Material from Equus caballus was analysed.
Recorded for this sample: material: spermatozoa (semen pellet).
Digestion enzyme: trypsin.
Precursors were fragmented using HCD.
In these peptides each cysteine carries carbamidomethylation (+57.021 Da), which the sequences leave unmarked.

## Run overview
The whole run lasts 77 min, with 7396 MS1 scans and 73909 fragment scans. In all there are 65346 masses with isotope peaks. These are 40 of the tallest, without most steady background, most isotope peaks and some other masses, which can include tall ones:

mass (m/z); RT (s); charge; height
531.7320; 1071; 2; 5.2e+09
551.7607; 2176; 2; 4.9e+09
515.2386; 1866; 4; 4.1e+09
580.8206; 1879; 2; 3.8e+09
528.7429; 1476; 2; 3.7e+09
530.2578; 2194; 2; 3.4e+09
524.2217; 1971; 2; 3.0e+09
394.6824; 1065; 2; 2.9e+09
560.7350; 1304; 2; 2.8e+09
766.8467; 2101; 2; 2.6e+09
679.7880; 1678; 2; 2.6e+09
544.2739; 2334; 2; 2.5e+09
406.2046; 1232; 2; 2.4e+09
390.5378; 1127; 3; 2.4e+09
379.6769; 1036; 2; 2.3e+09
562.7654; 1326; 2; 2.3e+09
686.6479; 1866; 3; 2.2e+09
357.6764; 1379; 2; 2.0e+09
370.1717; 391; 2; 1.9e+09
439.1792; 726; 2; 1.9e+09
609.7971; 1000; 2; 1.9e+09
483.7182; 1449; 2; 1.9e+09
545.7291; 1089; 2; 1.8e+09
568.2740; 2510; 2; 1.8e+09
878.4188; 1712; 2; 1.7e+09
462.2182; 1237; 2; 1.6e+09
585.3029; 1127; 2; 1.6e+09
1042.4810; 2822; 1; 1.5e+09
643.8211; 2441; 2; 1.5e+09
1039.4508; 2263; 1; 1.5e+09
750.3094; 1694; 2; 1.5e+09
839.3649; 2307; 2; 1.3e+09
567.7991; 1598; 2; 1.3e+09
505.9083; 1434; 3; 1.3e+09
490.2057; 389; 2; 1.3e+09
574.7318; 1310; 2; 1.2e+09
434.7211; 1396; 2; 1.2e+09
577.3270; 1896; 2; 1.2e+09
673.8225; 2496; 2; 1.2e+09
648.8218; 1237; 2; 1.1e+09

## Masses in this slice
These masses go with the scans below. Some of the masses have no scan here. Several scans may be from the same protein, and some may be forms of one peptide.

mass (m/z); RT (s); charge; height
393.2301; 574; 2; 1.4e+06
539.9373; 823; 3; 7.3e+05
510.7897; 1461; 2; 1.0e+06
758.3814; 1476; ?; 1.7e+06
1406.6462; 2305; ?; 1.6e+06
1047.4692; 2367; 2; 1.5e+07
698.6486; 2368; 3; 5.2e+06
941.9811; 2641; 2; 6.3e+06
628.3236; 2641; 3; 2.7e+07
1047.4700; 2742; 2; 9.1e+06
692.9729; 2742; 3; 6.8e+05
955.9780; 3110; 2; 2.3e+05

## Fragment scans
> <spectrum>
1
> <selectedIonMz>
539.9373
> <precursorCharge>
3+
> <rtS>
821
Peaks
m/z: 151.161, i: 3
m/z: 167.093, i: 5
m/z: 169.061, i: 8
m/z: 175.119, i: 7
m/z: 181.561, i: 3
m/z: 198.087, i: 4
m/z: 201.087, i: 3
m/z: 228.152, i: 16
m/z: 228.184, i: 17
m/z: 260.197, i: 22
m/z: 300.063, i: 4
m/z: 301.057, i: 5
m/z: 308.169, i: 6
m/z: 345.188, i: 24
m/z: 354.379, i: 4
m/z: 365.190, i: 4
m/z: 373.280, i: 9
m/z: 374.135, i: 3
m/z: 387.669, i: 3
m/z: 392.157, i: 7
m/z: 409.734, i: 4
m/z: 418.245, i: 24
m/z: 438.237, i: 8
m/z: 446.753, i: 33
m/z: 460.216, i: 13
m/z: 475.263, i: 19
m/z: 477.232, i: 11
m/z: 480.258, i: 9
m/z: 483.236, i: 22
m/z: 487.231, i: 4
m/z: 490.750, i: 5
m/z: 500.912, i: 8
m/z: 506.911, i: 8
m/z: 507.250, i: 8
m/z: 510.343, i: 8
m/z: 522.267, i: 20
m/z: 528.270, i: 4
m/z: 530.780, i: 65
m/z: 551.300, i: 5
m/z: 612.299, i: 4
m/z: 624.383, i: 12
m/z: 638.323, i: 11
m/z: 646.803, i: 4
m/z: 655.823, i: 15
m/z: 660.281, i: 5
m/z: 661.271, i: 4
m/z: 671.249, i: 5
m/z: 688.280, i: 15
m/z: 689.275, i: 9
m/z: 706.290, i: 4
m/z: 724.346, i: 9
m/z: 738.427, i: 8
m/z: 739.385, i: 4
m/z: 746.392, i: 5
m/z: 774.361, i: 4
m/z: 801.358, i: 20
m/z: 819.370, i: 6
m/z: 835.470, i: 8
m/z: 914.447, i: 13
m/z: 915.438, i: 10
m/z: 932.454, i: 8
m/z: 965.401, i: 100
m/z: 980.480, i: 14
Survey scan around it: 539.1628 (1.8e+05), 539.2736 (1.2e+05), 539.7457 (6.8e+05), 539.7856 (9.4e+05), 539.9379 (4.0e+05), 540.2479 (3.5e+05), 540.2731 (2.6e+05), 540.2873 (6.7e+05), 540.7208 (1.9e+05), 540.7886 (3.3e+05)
Proposed sequence: VAHSDKPGSTSAASFR
Estimated probability: 0.90
Source protein: Vesicle-associated membrane protein-associated protein A (VAPA, A0A3Q2H6V0)
Fragment ions:
y1+: 175.119
b3+: 308.169
y4+: 480.258
y14+++: 483.236
b10++: 490.750
y15+++: 506.911
y15+++ M+1: 507.250
y5+: 551.300
y12++: 612.299
b6+: 638.323
y13-H2O++: 646.803
y13++: 655.823
y14++: 724.346
y7+: 739.385
b10+: 980.480
Further peaks fit a co-eluting peptide: EGGPNNHLLK [z=2] - y2+ 260.197, y3+ 373.280, y4+ 510.343, y5+ 624.383, b7+ 706.290, y6+ 738.427, b8+ 819.370, b9+ 932.454

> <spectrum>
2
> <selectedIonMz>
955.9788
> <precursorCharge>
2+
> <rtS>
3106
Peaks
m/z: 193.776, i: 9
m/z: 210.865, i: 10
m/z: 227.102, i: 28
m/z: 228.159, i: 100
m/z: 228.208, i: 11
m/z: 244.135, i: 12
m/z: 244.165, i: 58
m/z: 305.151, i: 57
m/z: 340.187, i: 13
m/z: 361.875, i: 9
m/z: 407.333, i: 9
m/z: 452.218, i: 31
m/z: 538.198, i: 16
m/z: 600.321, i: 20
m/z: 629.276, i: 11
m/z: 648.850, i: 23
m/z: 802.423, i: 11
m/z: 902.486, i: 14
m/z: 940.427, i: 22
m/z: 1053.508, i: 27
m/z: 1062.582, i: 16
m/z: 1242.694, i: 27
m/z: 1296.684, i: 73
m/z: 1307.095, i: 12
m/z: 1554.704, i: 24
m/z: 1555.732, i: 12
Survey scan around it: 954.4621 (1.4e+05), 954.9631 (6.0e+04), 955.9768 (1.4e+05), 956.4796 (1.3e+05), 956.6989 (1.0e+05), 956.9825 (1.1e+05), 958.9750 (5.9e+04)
Proposed sequence: [+27.9949]-YLFYPHFLCGIDLPK
Estimated probability: 0.85
Source protein: Phospholipase A2 (PLA2G10, F6YIJ4)
Fragment ions:
y2+: 244.165
b2+: 305.151
b3+: 452.218
y10++: 600.321
y11++: 648.850
y7+: 802.423
y9+: 1062.582
y11+: 1296.684
b12+: 1554.704

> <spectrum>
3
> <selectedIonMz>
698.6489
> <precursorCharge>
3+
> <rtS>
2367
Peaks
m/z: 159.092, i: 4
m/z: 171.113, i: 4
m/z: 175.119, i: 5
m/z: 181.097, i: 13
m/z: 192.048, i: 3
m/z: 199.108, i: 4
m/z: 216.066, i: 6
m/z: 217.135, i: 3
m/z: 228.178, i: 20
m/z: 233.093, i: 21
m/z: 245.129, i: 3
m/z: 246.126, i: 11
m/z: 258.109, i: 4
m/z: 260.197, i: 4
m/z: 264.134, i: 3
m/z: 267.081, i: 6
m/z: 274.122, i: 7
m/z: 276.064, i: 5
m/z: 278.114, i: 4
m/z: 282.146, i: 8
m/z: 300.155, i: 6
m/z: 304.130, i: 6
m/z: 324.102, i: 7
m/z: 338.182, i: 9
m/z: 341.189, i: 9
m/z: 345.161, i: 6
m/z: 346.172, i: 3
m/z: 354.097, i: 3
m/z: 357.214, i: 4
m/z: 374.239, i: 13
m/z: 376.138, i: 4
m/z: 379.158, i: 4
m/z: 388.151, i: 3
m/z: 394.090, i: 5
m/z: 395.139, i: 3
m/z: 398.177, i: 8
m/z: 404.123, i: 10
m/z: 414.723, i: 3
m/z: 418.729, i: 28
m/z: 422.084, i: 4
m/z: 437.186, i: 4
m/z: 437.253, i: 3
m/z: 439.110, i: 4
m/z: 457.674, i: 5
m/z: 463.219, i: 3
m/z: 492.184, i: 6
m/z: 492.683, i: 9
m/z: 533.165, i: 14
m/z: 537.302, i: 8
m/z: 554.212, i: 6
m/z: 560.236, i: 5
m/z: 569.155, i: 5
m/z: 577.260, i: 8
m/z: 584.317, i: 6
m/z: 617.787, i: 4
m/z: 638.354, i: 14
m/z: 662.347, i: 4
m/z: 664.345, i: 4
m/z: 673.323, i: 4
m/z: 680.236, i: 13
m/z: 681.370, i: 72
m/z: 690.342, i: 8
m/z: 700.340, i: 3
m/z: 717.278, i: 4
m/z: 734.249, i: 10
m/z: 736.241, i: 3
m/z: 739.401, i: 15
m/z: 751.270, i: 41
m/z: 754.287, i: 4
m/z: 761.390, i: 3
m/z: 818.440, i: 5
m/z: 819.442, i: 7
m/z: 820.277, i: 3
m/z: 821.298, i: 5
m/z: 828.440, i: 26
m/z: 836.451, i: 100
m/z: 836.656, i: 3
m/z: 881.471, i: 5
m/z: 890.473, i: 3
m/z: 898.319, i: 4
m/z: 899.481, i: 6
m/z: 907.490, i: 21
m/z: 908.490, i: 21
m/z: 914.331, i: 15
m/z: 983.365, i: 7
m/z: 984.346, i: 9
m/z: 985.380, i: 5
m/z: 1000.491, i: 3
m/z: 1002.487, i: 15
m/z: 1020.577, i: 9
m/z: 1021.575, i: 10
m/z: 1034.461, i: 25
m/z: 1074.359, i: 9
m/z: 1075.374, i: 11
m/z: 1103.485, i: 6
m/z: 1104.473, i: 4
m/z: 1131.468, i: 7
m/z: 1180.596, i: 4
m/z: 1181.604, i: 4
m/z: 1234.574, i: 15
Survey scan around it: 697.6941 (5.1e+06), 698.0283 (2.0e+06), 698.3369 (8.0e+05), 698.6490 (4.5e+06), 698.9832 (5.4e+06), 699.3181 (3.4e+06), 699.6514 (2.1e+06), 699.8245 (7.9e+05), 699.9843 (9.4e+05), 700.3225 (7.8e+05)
Proposed sequence: CDQEFAYCLAPTTYNLK
Estimated probability: 0.99
Source protein: Phospholipase A2 (PLA2G10, F6YIJ4)
Fragment ions:
y2+: 260.197
b2+: 276.064
PTT-H2O internal: 282.146
PTT internal: 300.155
CLA internal: 345.161
y3-NH3+: 357.214
y3+: 374.239
TYN internal: 379.158
AYC internal: 395.139
b3+: 404.123
y7++: 418.729
YCL internal: 437.186
PTTY internal: 463.219
b4+: 533.165
y4+: 537.302
PTTYN internal: 577.260
y5+: 638.354
b5+: 680.236
PTTYNL internal: 690.342
b6-NH3+: 734.249
y6+: 739.401
b6+: 751.270
y7-H2O+: 818.440
y7+: 836.451
y8+: 907.490
y8+ M+1: 908.490
b7+: 914.331
y9+: 1020.577
y9+ M+1: 1021.575
b8+: 1074.359
y10+: 1180.596
y10+ M+1: 1181.604

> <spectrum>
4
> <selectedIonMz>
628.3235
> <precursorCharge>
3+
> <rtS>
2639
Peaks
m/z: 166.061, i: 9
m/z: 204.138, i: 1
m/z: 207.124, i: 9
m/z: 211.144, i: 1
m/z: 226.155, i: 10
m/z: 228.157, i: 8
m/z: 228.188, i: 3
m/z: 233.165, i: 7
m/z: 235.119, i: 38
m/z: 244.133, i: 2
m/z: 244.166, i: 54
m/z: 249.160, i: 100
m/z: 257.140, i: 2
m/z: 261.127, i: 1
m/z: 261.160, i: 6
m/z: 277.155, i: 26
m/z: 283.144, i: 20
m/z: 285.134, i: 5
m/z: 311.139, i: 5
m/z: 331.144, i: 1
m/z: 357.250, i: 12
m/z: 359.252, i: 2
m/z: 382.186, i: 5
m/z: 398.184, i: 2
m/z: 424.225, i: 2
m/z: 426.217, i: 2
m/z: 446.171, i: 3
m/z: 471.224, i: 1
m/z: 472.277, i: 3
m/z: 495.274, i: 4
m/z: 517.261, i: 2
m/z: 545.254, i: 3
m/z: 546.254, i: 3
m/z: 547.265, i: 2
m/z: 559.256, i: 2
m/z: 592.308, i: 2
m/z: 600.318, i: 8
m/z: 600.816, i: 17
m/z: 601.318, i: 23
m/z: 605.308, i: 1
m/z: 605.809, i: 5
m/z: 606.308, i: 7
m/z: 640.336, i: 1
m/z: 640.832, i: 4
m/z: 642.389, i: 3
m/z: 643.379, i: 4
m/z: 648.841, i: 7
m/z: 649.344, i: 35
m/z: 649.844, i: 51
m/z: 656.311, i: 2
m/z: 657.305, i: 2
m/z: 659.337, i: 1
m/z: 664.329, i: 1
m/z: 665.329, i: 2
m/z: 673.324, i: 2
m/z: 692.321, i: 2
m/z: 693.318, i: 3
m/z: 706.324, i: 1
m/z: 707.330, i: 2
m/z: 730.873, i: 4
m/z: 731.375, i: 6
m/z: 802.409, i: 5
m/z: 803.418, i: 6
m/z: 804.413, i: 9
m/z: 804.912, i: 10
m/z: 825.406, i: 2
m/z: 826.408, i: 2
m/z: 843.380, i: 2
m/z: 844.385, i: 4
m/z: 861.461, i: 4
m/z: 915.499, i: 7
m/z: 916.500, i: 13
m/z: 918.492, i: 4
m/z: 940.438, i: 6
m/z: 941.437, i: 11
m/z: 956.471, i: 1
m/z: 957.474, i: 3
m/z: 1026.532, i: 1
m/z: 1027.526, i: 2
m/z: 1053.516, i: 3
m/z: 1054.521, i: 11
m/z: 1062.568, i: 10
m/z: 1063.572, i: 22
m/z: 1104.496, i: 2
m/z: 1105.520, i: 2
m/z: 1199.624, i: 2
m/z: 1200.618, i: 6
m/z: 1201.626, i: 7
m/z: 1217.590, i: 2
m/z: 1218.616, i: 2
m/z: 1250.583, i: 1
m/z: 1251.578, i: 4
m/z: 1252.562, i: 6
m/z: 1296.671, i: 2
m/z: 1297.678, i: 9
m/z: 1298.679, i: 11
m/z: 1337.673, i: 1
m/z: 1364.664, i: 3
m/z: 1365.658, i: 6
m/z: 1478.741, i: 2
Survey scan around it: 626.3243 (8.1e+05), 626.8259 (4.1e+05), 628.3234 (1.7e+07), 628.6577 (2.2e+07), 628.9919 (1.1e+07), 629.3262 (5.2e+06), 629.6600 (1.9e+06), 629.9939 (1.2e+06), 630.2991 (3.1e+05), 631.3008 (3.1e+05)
Relative to scan 2, this peptide measures about 27.99 Da lighter. Recurring here: that scan's y2+, y7+, y9+, y10++, y11+ and y11++. Moved by the same mass: scan 2's b2+ to 277.155, b3+ to 424.225.
Proposed sequence: YLFYPHFLCGIDLPK
Estimated probability: 0.99
Source protein: Phospholipase A2 (PLA2G10, F6YIJ4)
Fragment ions:
y2-H2O+: 226.155
y2+: 244.166
a2+: 249.160
b2+: 277.155
LCG internal: 331.144
y3+: 357.250
PHF internal: 382.186
YPH internal: 398.184
b3+: 424.225
CGID internal: 446.171
y4+: 472.277
PHFL internal: 495.274
FYPH internal: 545.254
y10++: 600.318
y11-NH3++: 640.336
y6+: 642.389
y11++: 648.841
y7+: 802.409
y8+: 915.499
y9+: 1062.568
y10+: 1199.624
y11+: 1296.671

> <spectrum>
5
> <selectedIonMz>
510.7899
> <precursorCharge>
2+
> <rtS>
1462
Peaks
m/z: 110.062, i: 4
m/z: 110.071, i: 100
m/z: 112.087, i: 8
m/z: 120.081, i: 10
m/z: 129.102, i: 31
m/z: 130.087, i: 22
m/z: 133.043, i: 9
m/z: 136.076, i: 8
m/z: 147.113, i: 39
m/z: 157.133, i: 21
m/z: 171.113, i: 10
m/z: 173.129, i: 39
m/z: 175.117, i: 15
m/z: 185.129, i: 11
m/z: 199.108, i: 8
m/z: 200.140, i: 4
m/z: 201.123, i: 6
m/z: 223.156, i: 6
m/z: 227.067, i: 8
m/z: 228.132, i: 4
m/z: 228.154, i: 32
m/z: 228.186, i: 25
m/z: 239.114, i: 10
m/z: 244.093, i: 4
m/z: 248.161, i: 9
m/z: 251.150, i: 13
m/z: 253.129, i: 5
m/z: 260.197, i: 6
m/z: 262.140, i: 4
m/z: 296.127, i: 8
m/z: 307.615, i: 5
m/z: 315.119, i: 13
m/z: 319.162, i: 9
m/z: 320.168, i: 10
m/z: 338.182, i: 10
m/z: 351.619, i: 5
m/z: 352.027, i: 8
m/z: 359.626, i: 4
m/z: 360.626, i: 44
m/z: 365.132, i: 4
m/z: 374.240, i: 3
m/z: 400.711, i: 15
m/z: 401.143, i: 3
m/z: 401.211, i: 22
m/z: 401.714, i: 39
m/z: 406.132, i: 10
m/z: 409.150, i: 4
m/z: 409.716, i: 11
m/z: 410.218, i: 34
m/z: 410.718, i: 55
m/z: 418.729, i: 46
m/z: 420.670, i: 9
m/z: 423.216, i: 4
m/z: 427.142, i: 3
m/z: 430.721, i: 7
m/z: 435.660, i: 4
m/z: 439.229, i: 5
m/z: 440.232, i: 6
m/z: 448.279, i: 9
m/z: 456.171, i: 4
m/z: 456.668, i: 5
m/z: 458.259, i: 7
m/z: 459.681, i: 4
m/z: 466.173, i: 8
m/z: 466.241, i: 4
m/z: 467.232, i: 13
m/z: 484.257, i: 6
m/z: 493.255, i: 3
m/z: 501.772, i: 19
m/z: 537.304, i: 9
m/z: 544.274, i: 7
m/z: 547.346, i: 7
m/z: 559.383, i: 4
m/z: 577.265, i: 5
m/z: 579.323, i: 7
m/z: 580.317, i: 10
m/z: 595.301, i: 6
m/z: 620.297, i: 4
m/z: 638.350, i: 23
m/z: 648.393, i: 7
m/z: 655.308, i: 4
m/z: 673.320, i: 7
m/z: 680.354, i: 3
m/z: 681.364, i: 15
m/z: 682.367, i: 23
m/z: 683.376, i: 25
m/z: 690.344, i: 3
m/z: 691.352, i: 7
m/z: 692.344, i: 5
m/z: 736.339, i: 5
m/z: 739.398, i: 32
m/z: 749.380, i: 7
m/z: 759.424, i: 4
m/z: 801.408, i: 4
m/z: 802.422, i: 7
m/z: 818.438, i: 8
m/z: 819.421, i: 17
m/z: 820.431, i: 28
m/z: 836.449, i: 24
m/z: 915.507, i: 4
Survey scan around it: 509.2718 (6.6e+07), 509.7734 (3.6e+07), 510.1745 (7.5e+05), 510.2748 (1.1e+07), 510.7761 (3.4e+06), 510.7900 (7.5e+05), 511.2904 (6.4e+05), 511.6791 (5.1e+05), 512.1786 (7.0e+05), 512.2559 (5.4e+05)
Compared with scan 3, the neutral mass is about 1073.36 Da lighter. The peaks in common include that scan's y2+, y3+, y4+, y5+, y6+, y7+ and y7++.
Proposed sequence: LAPTTYNLK
Estimated probability: 0.99
Source protein: Phospholipase A2 (PLA2G10, F6YIJ4)
Fragment ions:
y1-H2O+: 129.102
y1-NH3+: 130.087
imm. Y: 136.076
y1+: 147.113
a2+: 157.133
b2+: 185.129
y2+: 260.197
y3+: 374.240
y7-NH3++: 410.218
y7++: 418.729
y4+: 537.304
PTTYN internal: 577.265
y5+: 638.350
PTTYNL internal: 690.344
y6+: 739.398
y7-H2O+: 818.438
y7-NH3+: 819.421
y7+: 836.449

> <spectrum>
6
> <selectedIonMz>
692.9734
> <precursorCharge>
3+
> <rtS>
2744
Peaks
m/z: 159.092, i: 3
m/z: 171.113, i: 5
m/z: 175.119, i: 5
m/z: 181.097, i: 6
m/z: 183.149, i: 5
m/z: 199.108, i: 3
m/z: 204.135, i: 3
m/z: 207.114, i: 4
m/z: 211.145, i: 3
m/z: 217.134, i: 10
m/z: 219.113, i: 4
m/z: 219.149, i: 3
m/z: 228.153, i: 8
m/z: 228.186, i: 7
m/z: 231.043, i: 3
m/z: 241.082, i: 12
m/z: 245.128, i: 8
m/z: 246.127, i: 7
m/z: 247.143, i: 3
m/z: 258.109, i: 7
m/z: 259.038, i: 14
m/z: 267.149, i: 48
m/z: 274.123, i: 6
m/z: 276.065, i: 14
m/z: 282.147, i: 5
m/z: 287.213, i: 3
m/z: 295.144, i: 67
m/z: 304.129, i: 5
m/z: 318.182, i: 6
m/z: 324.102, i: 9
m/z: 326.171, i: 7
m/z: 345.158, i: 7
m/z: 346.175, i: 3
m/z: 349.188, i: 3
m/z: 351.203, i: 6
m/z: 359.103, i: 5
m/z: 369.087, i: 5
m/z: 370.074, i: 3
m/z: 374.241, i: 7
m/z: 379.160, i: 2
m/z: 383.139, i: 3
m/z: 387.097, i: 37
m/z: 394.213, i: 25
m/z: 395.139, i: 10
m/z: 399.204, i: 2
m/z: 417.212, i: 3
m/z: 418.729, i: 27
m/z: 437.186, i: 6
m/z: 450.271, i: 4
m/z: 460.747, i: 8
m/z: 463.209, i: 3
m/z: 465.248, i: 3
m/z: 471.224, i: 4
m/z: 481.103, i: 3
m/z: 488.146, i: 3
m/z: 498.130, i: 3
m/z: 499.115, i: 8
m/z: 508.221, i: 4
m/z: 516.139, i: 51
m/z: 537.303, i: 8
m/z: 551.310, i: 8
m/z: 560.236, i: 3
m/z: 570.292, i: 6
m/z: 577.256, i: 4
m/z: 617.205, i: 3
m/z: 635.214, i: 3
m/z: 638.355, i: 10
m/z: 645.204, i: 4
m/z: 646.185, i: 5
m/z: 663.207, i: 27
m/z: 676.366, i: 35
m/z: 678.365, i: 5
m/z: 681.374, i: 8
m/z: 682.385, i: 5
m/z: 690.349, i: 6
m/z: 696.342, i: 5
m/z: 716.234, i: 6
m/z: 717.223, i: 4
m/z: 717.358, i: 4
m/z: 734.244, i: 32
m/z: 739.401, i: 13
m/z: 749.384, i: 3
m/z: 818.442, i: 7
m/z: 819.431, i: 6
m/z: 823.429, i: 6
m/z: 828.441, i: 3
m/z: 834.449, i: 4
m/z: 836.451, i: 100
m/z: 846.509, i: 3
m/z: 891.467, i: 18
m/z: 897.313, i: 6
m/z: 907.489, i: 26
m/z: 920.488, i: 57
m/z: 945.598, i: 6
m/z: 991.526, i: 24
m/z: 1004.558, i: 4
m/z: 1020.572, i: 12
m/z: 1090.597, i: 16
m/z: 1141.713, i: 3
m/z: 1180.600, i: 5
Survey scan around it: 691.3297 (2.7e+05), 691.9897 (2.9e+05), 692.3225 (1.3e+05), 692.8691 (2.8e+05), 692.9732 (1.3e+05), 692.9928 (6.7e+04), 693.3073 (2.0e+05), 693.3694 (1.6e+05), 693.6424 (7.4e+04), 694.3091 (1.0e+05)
Against scan 3, this peptide measures about 17.03 Da lighter. The peaks in common include that scan's y4+, y5+, y6+, y7+, y7++, y8+, y9+ and y10+. Shifted by that mass: scan 3's b3+ to 387.097, b4+ to 516.139, b5+ to 663.207, b6+ to 734.244, b7+ to 897.313.
Proposed sequence: CDQ[-17.0265]EFAYCLAPTTYNLK
Estimated probability: 0.75
Source protein: Phospholipase A2 (PLA2G10, F6YIJ4), if the peptide is right
Fragment ions:
PT-CO internal: 171.113
PT-H2O internal: 181.097
PT internal: 199.108
FA internal: 219.113
Q[-17.0265]E internal: 241.082
CL-CO internal: 246.127
CL internal: 274.123
b2+: 276.065
YC internal: 324.102
CLA internal: 345.158
a3+: 359.103
b3-H2O+: 369.087
b3-NH3+: 370.074
y3+: 374.241
TYN internal: 379.160
b3+: 387.097
AYC internal: 395.139
y7++: 418.729
YCL internal: 437.186
a4+: 488.146
b4-H2O+: 498.130
b4-NH3+: 499.115
AYCL internal: 508.221
b4+: 516.139
y4+: 537.303
a5+: 635.214
y5+: 638.355
b5-NH3+: 646.185
b5+: 663.207
PTTYNL internal: 690.349
b6-H2O+: 716.234
b6-NH3+: 717.223
b6+: 734.244
y6+: 739.401
y7-H2O+: 818.442
y7-NH3+: 819.431
y7+: 836.451
b7+: 897.313
y8+: 907.489
y9+: 1020.572
y10+: 1180.600

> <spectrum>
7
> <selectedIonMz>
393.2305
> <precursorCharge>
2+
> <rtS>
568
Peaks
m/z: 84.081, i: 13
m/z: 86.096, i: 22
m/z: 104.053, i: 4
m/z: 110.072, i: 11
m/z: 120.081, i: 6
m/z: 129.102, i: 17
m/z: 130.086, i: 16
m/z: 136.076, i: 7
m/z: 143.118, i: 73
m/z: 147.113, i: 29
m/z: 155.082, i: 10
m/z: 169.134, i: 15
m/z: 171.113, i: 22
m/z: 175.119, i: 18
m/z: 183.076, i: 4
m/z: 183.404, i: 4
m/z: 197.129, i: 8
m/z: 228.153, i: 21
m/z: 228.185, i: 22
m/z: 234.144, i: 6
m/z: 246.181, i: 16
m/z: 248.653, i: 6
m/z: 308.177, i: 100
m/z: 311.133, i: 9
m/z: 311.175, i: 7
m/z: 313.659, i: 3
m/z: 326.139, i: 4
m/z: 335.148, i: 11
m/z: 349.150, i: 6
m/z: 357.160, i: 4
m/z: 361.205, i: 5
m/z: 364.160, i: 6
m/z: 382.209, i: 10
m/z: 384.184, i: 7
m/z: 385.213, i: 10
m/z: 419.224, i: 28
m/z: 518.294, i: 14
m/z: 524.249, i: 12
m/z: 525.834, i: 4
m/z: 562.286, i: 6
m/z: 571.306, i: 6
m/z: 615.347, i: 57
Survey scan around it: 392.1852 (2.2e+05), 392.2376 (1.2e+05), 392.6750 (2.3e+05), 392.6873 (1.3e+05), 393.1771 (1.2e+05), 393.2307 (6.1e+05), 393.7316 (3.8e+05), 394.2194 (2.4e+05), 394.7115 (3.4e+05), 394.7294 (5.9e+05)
Proposed sequence: AVPVNASK
Estimated probability: 0.85
Source protein: Vesicle-associated membrane protein-associated protein A (VAPA, A0A3Q2H6V0)
Fragment ions:
imm. K-NH3: 84.081
y1-H2O+: 129.102
y1-NH3+: 130.086
a2+: 143.118
y1+: 147.113
VP-CO internal: 169.134
b2+: 171.113
VP internal: 197.129
y2+: 234.144
y6++: 308.177
PVNA internal: 382.209
y4+: 419.224
y5+: 518.294
y6+: 615.347

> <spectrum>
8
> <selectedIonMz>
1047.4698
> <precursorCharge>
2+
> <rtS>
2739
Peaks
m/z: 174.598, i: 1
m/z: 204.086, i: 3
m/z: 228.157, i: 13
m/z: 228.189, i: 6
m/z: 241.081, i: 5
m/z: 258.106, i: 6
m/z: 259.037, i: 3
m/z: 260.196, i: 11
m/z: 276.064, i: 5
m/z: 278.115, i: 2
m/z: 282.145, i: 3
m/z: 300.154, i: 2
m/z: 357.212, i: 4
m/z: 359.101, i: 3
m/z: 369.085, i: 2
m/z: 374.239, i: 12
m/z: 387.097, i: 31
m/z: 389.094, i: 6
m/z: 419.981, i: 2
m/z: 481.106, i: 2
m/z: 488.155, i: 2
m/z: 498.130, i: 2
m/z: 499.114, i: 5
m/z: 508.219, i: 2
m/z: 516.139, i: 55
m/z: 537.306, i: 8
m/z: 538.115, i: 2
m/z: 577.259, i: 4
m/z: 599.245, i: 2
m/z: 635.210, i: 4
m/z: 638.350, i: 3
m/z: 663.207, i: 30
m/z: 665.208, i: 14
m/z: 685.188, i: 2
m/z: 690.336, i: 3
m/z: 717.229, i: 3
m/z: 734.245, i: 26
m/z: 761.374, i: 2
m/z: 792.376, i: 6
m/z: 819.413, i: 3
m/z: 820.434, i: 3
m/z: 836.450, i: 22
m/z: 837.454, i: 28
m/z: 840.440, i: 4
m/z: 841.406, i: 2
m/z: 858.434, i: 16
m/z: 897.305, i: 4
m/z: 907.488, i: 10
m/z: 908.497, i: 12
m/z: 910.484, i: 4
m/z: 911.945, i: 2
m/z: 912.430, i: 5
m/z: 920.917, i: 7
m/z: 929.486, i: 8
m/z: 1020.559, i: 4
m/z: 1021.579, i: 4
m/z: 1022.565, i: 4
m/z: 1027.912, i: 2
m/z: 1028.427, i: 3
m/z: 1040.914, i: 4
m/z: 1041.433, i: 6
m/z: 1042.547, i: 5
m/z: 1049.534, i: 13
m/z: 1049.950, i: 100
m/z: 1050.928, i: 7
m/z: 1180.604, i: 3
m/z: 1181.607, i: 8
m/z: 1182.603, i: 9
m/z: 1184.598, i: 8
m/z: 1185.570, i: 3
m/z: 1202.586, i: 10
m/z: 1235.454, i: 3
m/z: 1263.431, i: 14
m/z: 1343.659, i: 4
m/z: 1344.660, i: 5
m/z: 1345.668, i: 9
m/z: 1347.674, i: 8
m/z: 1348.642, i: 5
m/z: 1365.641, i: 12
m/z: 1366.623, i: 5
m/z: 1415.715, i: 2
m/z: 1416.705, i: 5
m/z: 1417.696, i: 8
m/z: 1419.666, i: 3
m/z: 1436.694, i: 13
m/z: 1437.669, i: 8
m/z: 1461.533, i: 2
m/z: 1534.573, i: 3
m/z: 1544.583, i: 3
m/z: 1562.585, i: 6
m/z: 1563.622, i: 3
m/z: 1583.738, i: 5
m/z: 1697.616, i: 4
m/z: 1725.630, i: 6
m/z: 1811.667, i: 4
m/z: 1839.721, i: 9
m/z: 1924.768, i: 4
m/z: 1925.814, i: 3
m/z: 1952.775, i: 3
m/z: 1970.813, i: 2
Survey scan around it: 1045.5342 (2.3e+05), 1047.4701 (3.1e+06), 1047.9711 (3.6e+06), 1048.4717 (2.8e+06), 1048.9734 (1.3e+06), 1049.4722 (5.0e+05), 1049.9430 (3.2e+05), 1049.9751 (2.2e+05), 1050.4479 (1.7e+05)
Same neutral mass as scan 3, in a different charge state, but 6 min later. The peaks in common include scan 3's y2+, y3+, y4+, y5+, y7+, y8+, y9+ and y10+.
Proposed sequence: CDQEFAYCLAPTTYNLK
Estimated probability: 0.99
Source protein: Phospholipase A2 (PLA2G10, F6YIJ4)
Fragment ions:
y2+: 260.196
b2+: 276.064
PTT-H2O internal: 282.145
PTT internal: 300.154
y3-NH3+: 357.212
y3+: 374.239
b3-NH3+: 387.097
AYCL internal: 508.219
b4-NH3+: 516.139
y4+: 537.306
PTTYN internal: 577.259
y5+: 638.350
b5-NH3+: 663.207
b6-NH3+: 734.245
y7-NH3+: 819.413
y7+: 836.450
b7-NH3+: 897.305
y8+: 907.488
y9+: 1020.559
y10+: 1180.604
y11+: 1343.659
y11+ M+1: 1344.660

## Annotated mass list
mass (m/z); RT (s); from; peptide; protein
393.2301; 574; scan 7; AVPVNASK; VAPA
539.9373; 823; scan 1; VAHSDKPGSTSAASFR; VAPA
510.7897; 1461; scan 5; LAPTTYNLK; PLA2G10
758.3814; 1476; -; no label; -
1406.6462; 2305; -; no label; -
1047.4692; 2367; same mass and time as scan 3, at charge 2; CDQEFAYCLAPTTYNLK; PLA2G10
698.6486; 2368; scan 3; CDQEFAYCLAPTTYNLK; PLA2G10
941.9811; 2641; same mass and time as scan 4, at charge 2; YLFYPHFLCGIDLPK; PLA2G10
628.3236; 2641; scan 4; YLFYPHFLCGIDLPK; PLA2G10
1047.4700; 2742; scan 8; CDQEFAYCLAPTTYNLK; PLA2G10
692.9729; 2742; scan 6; CDQ[-17.0265]EFAYCLAPTTYNLK (uncertain); PLA2G10, if the peptide is right
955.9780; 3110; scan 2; [+27.9949]-YLFYPHFLCGIDLPK; PLA2G10

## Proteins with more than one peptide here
- Scans 1 and 7: 2 peptides of Vesicle-associated membrane protein-associated protein A (VAPA, A0A3Q2H6V0). These scans cover residues 218-225 and 277-292 of its 320 residues.
- Scans 2, 3, 4, 5 and 8: 3 peptides of Phospholipase A2 (PLA2G10, F6YIJ4). These scans cover residues 189-220 of its 225 residues. Scan 6 may belong here too.